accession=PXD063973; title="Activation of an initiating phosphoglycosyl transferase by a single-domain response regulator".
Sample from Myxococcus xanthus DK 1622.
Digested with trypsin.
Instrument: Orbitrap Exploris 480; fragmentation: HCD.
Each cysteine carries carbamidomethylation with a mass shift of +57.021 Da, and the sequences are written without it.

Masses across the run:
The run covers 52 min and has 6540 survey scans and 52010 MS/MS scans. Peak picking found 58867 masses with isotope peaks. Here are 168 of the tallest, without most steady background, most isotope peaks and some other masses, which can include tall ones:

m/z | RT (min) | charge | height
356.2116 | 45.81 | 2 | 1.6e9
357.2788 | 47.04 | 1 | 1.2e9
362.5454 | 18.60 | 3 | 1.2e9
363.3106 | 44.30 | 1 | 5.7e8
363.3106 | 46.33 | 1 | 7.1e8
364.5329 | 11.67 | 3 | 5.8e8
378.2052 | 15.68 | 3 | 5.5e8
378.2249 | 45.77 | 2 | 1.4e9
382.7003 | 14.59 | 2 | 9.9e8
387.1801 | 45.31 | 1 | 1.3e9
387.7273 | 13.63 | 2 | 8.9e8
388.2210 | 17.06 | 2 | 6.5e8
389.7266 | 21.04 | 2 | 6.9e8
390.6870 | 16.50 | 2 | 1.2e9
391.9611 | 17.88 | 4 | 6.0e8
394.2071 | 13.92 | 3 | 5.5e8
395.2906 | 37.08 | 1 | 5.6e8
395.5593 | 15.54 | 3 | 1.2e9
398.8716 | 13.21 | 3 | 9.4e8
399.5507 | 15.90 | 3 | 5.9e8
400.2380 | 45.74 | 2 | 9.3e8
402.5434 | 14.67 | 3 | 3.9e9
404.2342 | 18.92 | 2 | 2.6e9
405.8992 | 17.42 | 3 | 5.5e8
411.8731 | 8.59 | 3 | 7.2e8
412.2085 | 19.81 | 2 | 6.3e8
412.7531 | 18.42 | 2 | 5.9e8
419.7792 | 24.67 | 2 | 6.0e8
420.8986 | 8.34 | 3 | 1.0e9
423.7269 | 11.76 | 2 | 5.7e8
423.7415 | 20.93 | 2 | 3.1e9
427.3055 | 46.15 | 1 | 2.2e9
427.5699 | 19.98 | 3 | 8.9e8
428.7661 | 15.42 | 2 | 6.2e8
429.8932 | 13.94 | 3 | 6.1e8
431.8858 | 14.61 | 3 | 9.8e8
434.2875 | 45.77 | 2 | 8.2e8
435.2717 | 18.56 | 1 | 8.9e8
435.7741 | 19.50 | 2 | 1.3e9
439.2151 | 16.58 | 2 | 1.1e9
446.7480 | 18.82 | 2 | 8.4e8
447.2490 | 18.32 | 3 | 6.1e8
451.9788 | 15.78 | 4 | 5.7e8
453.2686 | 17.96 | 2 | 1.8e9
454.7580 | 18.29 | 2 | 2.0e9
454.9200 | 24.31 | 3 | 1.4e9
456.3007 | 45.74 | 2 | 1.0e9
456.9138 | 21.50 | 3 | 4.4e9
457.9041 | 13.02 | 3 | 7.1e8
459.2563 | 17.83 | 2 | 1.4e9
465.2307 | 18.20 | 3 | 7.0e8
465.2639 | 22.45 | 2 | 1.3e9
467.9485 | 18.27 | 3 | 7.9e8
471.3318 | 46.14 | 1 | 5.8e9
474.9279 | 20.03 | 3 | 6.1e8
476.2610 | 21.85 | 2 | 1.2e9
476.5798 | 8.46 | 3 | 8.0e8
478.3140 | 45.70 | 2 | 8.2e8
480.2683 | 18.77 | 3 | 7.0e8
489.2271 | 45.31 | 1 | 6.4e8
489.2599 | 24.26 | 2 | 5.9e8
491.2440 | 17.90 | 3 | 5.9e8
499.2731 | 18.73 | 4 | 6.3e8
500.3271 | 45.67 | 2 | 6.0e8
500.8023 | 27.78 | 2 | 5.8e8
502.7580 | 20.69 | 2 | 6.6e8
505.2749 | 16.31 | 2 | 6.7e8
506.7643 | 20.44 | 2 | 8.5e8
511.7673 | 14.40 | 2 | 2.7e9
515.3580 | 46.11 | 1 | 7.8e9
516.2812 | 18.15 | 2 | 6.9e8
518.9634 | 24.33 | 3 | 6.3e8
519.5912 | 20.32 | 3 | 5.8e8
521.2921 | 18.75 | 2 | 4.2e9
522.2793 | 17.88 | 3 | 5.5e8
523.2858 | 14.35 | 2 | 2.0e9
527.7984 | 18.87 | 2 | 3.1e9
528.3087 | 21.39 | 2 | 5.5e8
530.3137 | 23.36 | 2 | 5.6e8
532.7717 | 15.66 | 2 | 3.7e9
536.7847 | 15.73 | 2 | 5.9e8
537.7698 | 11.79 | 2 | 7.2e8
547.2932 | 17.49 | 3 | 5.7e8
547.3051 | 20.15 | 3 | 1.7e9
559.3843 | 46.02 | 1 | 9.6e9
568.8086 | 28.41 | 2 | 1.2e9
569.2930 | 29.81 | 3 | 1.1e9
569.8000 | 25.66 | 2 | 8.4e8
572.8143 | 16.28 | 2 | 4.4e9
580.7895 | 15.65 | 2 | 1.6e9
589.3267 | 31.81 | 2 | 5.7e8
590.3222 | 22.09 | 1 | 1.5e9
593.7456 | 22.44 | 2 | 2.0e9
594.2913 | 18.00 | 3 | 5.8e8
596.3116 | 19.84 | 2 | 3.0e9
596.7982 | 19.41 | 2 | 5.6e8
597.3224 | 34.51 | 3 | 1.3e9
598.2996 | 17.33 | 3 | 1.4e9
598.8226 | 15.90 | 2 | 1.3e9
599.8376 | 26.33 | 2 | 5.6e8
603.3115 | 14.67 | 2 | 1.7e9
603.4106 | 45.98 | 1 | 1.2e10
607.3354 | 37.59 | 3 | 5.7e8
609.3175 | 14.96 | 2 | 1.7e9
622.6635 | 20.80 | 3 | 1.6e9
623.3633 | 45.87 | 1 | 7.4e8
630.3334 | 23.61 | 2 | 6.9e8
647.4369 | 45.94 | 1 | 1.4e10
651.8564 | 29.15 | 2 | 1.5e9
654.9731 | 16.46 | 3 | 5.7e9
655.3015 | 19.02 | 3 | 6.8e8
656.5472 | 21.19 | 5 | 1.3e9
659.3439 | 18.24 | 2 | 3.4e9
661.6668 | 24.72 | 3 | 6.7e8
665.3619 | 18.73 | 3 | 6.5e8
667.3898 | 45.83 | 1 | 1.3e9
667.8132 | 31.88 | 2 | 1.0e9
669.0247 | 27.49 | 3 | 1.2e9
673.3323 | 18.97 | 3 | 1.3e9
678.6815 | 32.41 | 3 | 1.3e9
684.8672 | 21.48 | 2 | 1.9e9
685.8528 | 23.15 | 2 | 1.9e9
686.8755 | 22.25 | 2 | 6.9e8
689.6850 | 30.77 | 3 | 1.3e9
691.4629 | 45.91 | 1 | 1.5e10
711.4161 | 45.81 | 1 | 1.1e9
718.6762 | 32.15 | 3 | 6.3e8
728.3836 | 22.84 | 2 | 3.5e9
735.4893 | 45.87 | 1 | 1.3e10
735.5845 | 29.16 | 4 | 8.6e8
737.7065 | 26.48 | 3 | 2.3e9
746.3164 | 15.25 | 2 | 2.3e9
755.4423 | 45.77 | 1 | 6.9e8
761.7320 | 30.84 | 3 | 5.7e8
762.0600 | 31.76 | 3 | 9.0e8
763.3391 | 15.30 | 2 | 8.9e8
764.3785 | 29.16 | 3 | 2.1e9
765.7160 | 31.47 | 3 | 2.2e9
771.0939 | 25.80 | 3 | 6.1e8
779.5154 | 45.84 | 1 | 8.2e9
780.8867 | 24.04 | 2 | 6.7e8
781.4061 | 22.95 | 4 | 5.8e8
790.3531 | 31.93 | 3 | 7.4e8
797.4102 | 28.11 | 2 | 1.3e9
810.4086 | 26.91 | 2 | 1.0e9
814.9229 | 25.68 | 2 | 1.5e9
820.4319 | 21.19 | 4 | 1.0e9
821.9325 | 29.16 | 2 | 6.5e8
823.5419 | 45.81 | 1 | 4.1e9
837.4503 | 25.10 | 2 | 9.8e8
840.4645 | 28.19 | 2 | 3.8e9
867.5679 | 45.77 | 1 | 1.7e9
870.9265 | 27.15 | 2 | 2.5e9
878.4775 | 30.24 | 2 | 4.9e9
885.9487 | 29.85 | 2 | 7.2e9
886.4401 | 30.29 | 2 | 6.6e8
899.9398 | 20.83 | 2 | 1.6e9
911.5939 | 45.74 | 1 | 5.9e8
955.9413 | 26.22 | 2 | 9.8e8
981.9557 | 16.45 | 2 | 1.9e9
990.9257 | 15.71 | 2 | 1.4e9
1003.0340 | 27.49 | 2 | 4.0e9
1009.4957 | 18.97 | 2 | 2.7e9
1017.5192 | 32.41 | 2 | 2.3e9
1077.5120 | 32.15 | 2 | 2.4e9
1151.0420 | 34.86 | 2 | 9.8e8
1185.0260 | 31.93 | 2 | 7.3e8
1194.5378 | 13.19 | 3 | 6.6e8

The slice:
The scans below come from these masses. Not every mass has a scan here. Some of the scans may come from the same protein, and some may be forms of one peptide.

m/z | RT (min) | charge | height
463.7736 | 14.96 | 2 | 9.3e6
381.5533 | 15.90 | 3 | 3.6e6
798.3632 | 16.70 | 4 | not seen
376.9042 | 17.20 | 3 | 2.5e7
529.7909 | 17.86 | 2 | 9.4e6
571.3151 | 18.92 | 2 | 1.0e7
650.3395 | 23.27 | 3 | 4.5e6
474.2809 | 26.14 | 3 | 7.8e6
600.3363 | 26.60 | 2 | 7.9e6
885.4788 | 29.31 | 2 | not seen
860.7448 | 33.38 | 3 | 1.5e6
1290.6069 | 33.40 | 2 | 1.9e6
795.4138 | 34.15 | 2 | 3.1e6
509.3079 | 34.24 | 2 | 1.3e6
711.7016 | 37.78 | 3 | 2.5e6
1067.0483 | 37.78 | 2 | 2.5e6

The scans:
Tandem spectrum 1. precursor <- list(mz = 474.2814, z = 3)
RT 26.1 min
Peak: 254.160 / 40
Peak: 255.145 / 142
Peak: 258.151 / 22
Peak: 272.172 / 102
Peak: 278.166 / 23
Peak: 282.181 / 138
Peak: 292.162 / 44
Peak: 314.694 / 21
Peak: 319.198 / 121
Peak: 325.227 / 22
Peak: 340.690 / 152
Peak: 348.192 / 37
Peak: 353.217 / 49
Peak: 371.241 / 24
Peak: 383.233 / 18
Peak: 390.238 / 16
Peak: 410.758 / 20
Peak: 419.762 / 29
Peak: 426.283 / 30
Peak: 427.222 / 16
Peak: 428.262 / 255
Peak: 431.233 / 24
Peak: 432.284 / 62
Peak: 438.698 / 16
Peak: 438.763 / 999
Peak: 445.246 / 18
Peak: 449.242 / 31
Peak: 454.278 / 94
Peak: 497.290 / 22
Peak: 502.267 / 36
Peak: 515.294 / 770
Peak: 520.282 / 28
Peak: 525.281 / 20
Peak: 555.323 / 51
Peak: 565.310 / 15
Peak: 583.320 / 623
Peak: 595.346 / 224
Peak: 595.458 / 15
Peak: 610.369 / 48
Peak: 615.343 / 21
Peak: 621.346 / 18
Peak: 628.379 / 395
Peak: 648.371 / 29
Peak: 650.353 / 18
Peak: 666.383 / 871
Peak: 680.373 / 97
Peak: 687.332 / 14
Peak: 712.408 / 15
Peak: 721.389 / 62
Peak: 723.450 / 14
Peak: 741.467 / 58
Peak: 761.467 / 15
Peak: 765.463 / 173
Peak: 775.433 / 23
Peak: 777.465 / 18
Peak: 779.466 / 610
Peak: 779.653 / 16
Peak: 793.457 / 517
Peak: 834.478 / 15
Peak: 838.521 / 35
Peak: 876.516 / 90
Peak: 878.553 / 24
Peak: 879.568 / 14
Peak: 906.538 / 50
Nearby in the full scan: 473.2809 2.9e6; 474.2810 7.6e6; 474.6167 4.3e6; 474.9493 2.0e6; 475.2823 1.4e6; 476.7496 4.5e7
Suggested sequence: RPSLEPLLSGVPR
ID confidence: 99%
Peak identities: 254.160 b2 | 255.145 y2-17 | 258.151 y5^2 | 272.172 y2 | 292.162 b5^2 | 314.694 y6^2 | 340.690 b6^2 | 371.241 y3 | 410.758 y8-18^2 | 419.762 y8^2 | 426.283 a4 | 427.222 int. PSLE | 428.262 y4 | 454.278 b4 | 497.290 b9^2 | 515.294 y5 | 555.323 a5 | 565.310 b5-18 | 583.320 b5 | 610.369 y6-18 | 615.343 b12-17^2 | 628.379 y6 | 680.373 b6 | 723.450 y7-18 | 741.467 y7 | 765.463 a7 | 793.457 b7 | 838.521 y8 | 906.538 b8

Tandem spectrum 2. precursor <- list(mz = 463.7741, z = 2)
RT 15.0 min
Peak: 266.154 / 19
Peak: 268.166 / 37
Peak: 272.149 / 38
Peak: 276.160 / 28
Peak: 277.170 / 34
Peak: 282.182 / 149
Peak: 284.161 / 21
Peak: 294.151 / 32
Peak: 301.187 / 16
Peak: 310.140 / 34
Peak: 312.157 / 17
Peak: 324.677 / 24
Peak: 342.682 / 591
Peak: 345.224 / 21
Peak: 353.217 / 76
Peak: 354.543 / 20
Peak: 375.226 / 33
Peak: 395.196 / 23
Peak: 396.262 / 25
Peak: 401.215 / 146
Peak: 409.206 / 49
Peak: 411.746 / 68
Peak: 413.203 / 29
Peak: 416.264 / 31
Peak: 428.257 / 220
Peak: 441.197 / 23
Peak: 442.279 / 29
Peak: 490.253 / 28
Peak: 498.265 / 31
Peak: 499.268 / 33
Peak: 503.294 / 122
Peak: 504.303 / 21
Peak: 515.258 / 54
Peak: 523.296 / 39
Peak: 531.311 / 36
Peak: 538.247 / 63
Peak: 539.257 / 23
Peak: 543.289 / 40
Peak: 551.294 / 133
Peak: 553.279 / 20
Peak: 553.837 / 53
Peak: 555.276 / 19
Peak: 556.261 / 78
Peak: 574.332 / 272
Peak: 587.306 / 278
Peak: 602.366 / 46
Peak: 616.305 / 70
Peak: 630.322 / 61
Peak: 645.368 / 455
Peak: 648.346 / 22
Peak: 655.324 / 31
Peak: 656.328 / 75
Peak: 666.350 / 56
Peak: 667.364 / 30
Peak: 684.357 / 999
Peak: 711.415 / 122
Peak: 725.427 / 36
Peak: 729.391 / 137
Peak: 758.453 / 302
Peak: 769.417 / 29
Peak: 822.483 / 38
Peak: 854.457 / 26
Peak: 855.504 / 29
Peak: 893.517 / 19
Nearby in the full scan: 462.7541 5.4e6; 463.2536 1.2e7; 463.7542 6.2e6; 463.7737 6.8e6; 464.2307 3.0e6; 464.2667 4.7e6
Suggested sequence: APLAASAVAR
ID confidence: 99%
Peak identities: 282.182 b3 | 345.224 y3 | 353.217 b4 | 416.264 y4 | 428.257 y9^2 | 503.294 y5 | 574.332 y6 | 645.368 y7 | 758.453 y8 | 855.504 y9
Probably co-isolated: AGLPPDVEK, 2+, precursor 463.25. Ions: 375.226 y3 | 490.253 y4 | 587.306 y5 | 684.357 y6 | 854.457 y8

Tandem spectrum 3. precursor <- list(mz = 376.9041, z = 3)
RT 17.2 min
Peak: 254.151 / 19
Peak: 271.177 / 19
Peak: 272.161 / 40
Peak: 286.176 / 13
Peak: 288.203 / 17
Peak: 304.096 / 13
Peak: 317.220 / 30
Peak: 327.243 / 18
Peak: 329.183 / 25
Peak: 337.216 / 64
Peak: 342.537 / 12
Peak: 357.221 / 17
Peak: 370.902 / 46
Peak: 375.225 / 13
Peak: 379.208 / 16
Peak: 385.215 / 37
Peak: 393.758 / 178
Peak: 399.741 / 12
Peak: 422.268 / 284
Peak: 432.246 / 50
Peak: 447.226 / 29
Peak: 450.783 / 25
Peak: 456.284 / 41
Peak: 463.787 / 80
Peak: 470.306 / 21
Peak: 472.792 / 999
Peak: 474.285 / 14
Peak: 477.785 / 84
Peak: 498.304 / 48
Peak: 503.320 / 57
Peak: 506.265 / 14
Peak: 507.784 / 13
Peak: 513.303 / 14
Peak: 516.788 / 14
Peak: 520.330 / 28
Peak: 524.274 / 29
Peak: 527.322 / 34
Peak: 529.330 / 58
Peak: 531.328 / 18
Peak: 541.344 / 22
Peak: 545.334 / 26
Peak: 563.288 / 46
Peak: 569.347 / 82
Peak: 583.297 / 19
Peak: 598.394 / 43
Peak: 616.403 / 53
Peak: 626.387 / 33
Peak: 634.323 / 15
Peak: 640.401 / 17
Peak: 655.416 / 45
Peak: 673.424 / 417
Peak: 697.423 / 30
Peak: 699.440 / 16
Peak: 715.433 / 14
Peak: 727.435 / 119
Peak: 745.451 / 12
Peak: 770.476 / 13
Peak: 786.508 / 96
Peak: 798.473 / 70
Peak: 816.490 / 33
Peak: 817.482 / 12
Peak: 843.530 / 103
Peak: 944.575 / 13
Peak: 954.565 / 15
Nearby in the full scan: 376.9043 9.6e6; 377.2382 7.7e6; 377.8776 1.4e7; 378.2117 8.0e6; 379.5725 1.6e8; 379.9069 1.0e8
Suggested sequence: LAKETAAILAK
ID confidence: 75%
Other contenders: something unlisted, 25%
Peak identities: 272.161 b5^2 | 329.183 int. AKE | 370.902 p-18^3 | 399.741 b8^2 | 456.284 b9^2 | 463.787 y9-18^2 | 472.792 y9^2 | 770.476 a8 | 798.473 b8 | 816.490 y8 | 944.575 y9
Probably co-isolated: VRELAMDGIK, 3+, precursor 377.88. Ions: 317.220 y3 | 432.246 y4 | 498.304 b4 | 563.288 y5 | 634.323 y6

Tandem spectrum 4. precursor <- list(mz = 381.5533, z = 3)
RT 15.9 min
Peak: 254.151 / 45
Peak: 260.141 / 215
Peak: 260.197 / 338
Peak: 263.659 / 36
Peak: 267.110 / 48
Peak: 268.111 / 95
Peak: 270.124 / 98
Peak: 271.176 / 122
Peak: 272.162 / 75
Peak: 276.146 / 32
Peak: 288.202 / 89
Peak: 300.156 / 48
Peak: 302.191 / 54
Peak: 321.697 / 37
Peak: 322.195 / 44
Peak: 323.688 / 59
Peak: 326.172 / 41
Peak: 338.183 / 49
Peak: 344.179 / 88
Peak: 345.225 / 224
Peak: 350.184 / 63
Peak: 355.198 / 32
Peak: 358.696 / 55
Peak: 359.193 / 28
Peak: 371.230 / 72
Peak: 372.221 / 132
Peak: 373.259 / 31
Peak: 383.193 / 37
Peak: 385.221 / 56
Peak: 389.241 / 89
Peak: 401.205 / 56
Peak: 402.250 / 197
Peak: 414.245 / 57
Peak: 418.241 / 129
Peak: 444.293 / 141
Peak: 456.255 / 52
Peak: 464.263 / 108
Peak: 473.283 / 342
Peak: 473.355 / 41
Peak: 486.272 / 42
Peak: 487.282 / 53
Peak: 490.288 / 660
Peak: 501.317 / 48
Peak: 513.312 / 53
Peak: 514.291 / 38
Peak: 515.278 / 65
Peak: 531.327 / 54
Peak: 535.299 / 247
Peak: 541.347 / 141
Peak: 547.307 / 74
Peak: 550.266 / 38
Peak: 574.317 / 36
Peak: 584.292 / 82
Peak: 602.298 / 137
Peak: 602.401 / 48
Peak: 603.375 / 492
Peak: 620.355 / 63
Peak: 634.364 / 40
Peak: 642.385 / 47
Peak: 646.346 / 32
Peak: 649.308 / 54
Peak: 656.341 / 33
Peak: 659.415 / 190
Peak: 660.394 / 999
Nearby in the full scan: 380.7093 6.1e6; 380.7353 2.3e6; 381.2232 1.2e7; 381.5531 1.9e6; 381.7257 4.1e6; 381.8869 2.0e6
Suggested sequence: LRGGMSPVIGR
ID confidence: 90%
Peak identities: 271.176 y5^2 | 345.225 y3 | 350.184 b7^2 | 444.293 y4 | 456.255 b9^2 | 487.282 a5 | 515.278 b5 | 541.347 y5 | 574.317 a6 | 584.292 b6-18 | 602.298 b6

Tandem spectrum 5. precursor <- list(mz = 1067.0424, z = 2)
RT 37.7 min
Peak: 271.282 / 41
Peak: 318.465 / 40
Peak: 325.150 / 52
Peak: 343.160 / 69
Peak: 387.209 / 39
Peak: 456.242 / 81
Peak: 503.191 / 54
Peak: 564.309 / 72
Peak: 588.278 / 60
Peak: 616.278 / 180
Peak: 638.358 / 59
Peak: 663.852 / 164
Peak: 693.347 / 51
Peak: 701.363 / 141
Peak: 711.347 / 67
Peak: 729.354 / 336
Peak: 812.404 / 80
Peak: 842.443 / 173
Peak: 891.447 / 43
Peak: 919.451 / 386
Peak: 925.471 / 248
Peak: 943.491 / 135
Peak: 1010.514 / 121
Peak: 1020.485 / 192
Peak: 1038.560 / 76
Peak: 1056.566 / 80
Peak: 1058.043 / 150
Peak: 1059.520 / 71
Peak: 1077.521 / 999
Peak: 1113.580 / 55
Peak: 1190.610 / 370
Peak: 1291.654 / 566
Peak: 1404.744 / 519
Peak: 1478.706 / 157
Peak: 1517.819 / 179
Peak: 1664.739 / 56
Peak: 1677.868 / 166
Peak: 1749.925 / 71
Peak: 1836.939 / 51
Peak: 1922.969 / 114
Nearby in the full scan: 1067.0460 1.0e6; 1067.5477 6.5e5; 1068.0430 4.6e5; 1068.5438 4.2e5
Suggested sequence: LPSSACILTLGTPEEFLER
ID confidence: 90%
Peak identities: 343.160 int. PSSA | 387.209 int. CIL | 456.242 b5 | 503.191 int. PSSAC | 564.309 y4 | 588.278 a6 | 616.278 b6 | 693.347 y5 | 701.363 a7 | 711.347 b7-18 | 729.354 b7 | 842.443 b8 | 919.451 y7 | 925.471 b9-18 | 943.491 b9 | 1010.514 y18^2 | 1020.485 y8 | 1038.560 b10-18 | 1056.566 b10 | 1058.043 p-18^2 | 1059.520 y9-18 | 1077.521 y9 | 1113.580 b11 | 1190.610 y10 | 1291.654 y11 | 1404.744 y12 | 1517.819 y13 | 1677.868 y14 | 1922.969 y17

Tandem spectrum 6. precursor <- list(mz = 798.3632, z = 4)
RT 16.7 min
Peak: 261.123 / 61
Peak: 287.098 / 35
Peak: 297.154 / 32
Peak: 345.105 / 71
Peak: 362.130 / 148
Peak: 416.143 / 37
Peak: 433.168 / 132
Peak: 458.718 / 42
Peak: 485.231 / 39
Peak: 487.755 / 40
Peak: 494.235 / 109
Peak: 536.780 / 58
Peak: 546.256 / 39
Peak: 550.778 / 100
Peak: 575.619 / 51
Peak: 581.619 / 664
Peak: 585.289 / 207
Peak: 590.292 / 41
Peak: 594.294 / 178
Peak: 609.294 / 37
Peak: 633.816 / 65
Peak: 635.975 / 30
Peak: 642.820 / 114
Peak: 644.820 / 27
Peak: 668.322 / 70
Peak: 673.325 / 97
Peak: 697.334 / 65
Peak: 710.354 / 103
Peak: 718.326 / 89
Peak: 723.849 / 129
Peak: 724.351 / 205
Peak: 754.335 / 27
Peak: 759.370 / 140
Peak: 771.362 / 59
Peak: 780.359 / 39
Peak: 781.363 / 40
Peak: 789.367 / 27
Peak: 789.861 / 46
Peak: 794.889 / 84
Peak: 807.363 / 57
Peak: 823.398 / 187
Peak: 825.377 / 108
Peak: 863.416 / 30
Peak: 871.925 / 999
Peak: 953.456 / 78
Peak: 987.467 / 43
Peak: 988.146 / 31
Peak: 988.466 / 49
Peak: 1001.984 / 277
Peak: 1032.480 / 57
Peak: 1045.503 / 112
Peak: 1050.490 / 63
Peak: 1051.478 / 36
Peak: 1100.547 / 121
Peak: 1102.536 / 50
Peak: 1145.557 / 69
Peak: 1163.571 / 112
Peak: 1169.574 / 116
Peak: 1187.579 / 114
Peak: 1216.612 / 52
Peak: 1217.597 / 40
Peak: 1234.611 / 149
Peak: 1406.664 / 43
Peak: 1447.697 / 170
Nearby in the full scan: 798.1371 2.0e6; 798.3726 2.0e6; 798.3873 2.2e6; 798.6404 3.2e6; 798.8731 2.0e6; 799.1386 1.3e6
Suggested sequence: none found
Some peaks fit a peptide that may have been co-isolated: VETHNHPTAISPYPGAATGAGGEIRDEGATGR, 4+, precursor 798.14. Ions: 590.292 y6 | 718.326 b6 | 987.467 b9 | 1100.547 b10 | 1187.579 b11 | 1447.697 b13

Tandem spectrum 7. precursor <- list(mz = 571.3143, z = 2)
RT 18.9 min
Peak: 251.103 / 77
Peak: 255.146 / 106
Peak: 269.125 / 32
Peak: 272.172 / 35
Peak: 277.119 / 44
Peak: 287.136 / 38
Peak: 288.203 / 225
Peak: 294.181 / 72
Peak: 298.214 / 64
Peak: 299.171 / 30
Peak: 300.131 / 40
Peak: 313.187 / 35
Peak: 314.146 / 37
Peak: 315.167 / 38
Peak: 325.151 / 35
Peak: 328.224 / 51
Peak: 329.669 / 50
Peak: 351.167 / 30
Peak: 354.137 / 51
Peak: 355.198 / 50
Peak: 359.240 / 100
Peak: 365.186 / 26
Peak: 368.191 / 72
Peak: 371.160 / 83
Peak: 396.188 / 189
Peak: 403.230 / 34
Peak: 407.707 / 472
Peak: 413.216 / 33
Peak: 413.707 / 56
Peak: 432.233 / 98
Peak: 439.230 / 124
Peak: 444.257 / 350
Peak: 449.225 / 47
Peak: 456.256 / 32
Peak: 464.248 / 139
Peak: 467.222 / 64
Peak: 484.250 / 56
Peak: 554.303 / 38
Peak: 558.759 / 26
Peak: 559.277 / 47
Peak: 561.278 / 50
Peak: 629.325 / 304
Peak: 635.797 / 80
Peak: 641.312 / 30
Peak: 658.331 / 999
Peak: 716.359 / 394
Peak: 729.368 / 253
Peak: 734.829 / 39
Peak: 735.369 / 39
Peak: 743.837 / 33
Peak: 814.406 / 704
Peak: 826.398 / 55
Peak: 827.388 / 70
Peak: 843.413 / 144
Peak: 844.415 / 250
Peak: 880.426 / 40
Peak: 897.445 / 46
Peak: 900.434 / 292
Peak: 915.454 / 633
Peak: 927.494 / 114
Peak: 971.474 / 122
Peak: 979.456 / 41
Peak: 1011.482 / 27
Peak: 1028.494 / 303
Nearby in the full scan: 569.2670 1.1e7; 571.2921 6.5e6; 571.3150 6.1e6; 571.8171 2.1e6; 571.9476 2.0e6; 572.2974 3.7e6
Suggested sequence: LLAQSPEDLR
ID confidence: 99%
Peak identities: 269.125 int. AQS-18 | 287.136 int. AQS | 288.203 y2 | 298.214 b3 | 313.187 int. LAQ | 315.167 y5^2 | 403.230 y3 | 413.707 y7-18^2 | 449.225 y8-18^2 | 629.325 y5 | 716.359 y6 | 827.388 y7-17 | 844.415 y7 | 897.445 y8-18 | 915.454 y8
Probably co-isolated: LGAGNAPEWAR, 2+, precursor 571.29. Ions: 299.171 b4 | 413.216 b5 | 432.233 y3 | 484.250 b6 | 561.278 y4 | 658.331 y5 | 729.368 y6 | 843.413 y7 | 900.434 y8 | 971.474 y9 | 1028.494 y10

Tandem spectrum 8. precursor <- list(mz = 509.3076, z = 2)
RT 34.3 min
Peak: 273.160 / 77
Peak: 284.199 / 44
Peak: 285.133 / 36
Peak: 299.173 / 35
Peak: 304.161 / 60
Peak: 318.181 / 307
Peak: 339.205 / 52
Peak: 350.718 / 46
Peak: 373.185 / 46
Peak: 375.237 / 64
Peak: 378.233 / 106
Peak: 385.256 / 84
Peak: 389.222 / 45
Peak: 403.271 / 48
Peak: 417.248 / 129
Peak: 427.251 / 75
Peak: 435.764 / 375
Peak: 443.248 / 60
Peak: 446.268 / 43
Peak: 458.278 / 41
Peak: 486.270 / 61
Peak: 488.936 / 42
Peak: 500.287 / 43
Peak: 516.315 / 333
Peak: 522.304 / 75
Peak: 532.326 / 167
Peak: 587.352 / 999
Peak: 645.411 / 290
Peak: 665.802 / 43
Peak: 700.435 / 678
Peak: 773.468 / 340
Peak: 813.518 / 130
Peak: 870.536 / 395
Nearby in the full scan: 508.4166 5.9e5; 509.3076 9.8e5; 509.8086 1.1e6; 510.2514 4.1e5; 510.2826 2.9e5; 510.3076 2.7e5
Suggested sequence: FGLLAVIER
ID confidence: 99%
Peak identities: 284.199 int. GLL | 304.161 y2 | 318.181 b3 | 350.718 y6^2 | 417.248 y3 | 516.315 y4 | 587.352 y5 | 700.435 y6 | 813.518 y7 | 870.536 y8
Probably co-isolated: FPQLFPLR, 2+, precursor 509.30. Ions: 373.185 b3 | 385.256 y3 | 486.270 b4 | 532.326 y4 | 645.411 y5 | 773.468 y6

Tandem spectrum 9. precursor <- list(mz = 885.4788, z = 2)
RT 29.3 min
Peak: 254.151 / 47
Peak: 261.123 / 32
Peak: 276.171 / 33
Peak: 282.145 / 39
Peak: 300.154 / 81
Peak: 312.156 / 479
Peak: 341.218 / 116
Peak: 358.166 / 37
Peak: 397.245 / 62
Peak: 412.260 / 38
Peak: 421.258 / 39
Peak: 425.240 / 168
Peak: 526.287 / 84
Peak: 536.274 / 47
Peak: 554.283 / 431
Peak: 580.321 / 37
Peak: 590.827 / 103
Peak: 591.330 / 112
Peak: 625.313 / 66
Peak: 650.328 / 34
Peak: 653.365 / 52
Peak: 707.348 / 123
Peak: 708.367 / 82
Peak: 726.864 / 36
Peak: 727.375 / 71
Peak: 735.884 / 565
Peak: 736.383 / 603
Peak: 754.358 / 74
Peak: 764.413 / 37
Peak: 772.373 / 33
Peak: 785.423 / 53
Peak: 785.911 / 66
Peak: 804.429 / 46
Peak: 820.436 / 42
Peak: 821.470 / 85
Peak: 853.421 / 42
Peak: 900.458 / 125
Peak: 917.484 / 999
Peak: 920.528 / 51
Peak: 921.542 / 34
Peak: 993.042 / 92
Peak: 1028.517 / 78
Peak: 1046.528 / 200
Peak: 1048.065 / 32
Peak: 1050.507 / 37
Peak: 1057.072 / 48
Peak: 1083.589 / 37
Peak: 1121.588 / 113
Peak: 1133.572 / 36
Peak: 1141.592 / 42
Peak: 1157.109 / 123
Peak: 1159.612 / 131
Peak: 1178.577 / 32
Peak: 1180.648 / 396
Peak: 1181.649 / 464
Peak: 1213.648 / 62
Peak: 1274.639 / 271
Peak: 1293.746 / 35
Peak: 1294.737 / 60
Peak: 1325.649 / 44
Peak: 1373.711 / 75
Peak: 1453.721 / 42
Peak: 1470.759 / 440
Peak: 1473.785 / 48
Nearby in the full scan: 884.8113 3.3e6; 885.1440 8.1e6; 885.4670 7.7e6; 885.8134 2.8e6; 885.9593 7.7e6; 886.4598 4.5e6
Suggested sequence: unknown
Some peaks fit a peptide that may have been co-isolated: INLAEQGYDLNKIPYVIQYNKR, 3+, precursor 884.81. Ions: 341.218 b3 | 580.321 y4 | 920.528 y7 | 1083.589 y8 | 1180.648 y9

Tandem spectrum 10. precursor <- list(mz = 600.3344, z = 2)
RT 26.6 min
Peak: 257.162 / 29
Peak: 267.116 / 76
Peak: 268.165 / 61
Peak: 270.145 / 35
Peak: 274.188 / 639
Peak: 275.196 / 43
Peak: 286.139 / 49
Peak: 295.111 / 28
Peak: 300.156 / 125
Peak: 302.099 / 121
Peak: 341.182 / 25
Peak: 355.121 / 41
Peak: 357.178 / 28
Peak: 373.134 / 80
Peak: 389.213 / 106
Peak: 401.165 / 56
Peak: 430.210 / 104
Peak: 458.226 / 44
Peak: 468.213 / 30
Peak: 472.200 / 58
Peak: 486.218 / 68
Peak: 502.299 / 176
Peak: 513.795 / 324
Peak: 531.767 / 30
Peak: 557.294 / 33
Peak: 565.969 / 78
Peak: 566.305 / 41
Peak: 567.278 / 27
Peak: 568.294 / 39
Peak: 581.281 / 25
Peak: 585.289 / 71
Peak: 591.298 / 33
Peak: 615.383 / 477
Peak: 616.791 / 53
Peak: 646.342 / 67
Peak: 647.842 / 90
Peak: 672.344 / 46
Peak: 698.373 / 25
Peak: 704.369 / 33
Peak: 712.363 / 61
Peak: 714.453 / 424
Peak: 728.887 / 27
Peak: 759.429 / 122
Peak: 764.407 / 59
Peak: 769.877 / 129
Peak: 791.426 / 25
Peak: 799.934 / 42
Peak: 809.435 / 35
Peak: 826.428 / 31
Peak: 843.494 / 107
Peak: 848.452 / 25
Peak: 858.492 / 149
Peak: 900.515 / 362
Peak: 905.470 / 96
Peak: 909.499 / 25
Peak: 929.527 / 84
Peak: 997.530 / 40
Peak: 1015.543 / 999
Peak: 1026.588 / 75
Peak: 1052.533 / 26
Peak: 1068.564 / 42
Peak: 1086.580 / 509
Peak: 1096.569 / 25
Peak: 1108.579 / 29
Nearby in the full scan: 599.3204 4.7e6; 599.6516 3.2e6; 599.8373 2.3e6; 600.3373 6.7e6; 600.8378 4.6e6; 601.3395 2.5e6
Suggested sequence: IADGEVLLDVR
ID confidence: 99%
Peak identities: 257.162 y2-17 | 274.188 y2 | 286.139 int. GEV | 300.156 b3 | 302.099 int. DGE | 357.178 b4 | 373.134 int. ADGE | 389.213 y3 | 401.165 int. DGEV | 458.226 a5 | 468.213 b5-18 | 486.218 b5 | 502.299 y4 | 557.294 a6 | 567.278 b6-18 | 585.289 b6 | 615.383 y5 | 698.373 b7 | 714.453 y6 | 843.494 y7 | 900.515 y8 | 997.530 y9-18 | 1015.543 y9 | 1068.564 y10-18 | 1086.580 y10
Probably co-isolated: TAPAVLEELGAK, 2+, precursor 599.84. Ions: 270.145 b3 | 341.182 b4 | 646.342 y6 | 759.429 y7 | 858.492 y8 | 929.527 y9 | 1026.588 y10

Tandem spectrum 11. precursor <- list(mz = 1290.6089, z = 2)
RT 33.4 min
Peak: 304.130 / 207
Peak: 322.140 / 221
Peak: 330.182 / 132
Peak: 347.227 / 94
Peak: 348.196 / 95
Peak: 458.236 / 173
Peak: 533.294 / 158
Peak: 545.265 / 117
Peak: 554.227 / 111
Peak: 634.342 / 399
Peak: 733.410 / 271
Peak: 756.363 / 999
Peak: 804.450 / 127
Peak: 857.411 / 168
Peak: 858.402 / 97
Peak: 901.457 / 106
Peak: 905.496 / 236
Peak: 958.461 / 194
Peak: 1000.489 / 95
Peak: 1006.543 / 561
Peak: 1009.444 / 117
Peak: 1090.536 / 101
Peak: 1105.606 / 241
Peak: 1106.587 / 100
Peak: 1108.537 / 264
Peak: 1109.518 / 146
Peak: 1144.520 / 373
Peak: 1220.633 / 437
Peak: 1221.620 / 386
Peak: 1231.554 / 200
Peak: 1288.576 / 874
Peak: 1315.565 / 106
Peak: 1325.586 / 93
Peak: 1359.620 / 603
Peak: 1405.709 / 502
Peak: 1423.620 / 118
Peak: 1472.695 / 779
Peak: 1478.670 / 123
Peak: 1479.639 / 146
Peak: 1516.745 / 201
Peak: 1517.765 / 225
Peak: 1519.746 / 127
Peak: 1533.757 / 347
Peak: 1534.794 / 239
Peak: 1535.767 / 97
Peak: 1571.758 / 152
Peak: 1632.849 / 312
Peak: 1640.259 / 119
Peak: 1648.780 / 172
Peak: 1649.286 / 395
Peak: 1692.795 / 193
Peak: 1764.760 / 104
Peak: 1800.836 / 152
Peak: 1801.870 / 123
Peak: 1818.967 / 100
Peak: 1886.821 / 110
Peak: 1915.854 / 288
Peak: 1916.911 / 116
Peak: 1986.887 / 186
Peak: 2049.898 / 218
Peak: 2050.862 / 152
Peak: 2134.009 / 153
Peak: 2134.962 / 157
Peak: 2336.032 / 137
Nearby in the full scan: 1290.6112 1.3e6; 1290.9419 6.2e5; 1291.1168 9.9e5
Suggested sequence: LSFVFADDNVLAGSGETTPNSPDAR
ID confidence: 99%
Peak identities: 330.182 b3-18 | 348.196 b3 | 458.236 y4 | 545.265 y5 | 756.363 y7 | 857.411 y8 | 958.461 y9 | 1009.444 b9 | 1090.536 b10-18 | 1108.537 b10 | 1144.520 y11 | 1221.620 b11 | 1231.554 y12 | 1288.576 y13 | 1359.620 y14 | 1472.695 y15 | 1571.758 y16 | 1800.836 y18 | 1915.854 y19 | 1986.887 y20 | 2134.009 y21

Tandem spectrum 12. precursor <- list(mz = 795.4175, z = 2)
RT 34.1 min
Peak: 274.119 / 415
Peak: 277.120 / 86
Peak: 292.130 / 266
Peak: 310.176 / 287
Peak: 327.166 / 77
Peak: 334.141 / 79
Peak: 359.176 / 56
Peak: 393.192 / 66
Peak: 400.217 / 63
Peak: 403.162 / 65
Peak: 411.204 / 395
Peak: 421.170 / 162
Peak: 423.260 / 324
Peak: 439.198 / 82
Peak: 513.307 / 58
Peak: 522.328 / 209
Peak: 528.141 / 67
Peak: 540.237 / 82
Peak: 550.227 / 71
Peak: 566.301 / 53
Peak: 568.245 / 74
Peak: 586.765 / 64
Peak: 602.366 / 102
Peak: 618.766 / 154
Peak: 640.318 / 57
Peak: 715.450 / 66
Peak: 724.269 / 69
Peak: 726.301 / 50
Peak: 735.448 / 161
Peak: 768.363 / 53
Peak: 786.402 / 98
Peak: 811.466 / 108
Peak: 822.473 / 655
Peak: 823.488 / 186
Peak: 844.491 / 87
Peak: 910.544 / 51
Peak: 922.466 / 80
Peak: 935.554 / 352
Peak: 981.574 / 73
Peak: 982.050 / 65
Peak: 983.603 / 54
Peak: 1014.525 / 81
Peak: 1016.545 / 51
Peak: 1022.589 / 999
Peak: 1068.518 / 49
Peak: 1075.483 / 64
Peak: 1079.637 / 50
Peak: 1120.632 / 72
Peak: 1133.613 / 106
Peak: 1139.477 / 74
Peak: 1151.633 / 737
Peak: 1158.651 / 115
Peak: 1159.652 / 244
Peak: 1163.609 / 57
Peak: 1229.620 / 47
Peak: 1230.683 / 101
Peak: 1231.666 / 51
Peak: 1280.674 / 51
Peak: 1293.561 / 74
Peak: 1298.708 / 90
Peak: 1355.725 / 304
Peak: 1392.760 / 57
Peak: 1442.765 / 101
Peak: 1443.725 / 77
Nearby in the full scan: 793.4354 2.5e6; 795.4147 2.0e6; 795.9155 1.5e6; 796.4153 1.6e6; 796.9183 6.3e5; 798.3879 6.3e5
Suggested sequence: FSGFESLSNVVLYK
ID confidence: 99%
Peak identities: 274.119 b3-18 | 277.120 int. FE | 292.130 b3 | 310.176 y2 | 334.141 int. GFE | 400.217 int. SNVV | 411.204 a4 | 421.170 int. SGFE | 423.260 y3 | 439.198 b4 | 522.328 y4 | 550.227 b5-18 | 568.245 b5 | 735.448 y6 | 768.363 b7 | 786.402 p-18^2 | 822.473 y7 | 935.554 y8 | 1022.589 y9 | 1068.518 b10 | 1133.613 y10-18 | 1151.633 y10 | 1280.674 b12 | 1298.708 y11 | 1355.725 y12 | 1442.765 y13 | 1443.725 b13

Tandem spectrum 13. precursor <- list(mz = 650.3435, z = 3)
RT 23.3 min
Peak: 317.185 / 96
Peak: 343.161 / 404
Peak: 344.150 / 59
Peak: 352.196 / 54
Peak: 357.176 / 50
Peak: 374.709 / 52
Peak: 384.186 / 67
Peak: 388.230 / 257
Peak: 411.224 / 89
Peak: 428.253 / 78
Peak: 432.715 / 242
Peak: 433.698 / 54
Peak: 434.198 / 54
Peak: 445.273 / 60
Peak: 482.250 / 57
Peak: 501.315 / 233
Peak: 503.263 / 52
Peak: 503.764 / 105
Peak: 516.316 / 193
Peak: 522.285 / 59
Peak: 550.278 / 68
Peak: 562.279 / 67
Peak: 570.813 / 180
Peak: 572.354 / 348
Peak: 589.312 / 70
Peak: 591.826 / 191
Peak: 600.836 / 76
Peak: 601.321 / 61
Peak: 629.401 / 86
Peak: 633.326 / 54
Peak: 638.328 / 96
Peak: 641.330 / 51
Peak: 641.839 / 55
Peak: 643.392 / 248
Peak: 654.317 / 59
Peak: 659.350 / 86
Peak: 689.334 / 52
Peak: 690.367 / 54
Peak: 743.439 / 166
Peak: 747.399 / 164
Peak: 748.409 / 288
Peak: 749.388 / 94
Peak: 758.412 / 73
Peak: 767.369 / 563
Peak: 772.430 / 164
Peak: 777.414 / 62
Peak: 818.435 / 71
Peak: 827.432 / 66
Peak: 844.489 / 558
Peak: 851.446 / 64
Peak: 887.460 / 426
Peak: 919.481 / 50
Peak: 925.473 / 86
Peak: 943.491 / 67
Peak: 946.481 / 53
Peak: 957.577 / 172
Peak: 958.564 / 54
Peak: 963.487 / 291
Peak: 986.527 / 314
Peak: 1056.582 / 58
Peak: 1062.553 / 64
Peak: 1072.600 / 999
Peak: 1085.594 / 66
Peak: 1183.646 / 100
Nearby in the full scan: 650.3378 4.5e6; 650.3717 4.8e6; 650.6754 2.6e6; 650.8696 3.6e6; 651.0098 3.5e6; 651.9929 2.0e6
Suggested sequence: no reliable match

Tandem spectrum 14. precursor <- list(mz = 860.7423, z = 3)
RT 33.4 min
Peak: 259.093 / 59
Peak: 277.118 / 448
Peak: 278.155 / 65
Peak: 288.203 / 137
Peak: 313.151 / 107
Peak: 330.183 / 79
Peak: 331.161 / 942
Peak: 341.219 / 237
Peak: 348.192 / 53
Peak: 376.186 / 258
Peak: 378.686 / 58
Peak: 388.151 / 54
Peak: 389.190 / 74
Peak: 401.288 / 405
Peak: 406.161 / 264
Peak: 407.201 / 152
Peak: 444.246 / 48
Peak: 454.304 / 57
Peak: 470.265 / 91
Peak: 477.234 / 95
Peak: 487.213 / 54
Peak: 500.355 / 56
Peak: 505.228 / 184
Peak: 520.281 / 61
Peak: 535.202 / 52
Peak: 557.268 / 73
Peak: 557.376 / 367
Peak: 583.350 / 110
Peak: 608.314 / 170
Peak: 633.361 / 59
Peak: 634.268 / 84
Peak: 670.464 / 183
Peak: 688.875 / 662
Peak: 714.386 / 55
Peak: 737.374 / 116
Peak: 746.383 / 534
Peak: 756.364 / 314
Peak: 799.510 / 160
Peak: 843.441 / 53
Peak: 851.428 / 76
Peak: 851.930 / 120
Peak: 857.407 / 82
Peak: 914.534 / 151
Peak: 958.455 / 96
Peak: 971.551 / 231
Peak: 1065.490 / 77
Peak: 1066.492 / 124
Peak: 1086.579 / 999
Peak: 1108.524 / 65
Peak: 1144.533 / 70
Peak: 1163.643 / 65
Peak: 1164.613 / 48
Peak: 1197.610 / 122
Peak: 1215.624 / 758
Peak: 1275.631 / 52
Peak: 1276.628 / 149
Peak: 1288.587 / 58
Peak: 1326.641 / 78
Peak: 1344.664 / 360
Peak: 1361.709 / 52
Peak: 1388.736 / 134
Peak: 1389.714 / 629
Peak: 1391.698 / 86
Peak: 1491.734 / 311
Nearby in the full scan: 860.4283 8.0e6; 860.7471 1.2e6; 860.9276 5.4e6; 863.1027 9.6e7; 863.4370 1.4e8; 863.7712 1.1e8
The same neutral mass as scan 11, at another charge and at about the same time. The peaks in common include that scan's b3, b10, y7, y8, y9, y11 and y13.
Suggested sequence: LSFVFADDNVLAGSGETTPNSPDAR
ID confidence: 90%
Peak identities: 330.183 b3-18 | 348.192 b3 | 378.686 y7^2 | 756.364 y7 | 857.407 y8 | 958.455 y9 | 1108.524 b10 | 1144.533 y11 | 1275.631 b12-17 | 1288.587 y13

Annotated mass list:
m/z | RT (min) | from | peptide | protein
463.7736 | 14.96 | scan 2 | APLAASAVAR | selA
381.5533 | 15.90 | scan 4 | LRGGMSPVIGR | selA
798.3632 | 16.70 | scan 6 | not assigned | -
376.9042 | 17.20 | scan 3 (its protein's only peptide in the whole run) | LAKETAAILAK (uncertain) | histidine kinase (Q1DFR1), if the peptide is right (rests on one peptide)
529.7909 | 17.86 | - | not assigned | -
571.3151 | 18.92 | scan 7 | LLAQSPEDLR | selA
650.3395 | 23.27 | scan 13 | not assigned | -
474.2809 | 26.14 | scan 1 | RPSLEPLLSGVPR | selA
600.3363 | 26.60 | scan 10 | IADGEVLLDVR | selA
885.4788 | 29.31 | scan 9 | not assigned | -
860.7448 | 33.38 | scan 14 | LSFVFADDNVLAGSGETTPNSPDAR | DUF1302 domain-containing protein (Q1D8Z5)
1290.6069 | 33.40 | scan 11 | LSFVFADDNVLAGSGETTPNSPDAR | DUF1302 domain-containing protein (Q1D8Z5)
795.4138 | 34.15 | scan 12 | FSGFESLSNVVLYK | DUF1302 domain-containing protein (Q1D8Z5)
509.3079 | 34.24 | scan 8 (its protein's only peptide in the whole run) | FGLLAVIER | Uncharacterized protein (Q1DC91) (rests on one peptide)
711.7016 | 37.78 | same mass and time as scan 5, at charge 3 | LPSSACILTLGTPEEFLER | selA
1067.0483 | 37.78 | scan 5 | LPSSACILTLGTPEEFLER | selA

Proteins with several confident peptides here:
- Scans 1, 2, 4, 5, 7 and 10: 6 peptides of L-seryl-tRNA(Sec) selenium transferase (selA, Q1D729). These scans cover residues 28-40, 101-110, 357-366 and 402-442 of its 465 residues.
- Scans 11, 12 and 14: 2 peptides of DUF1302 domain-containing protein (MXAN_2659, Q1D8Z5). These scans cover residues 29-53 and 71-84 of its 511 residues.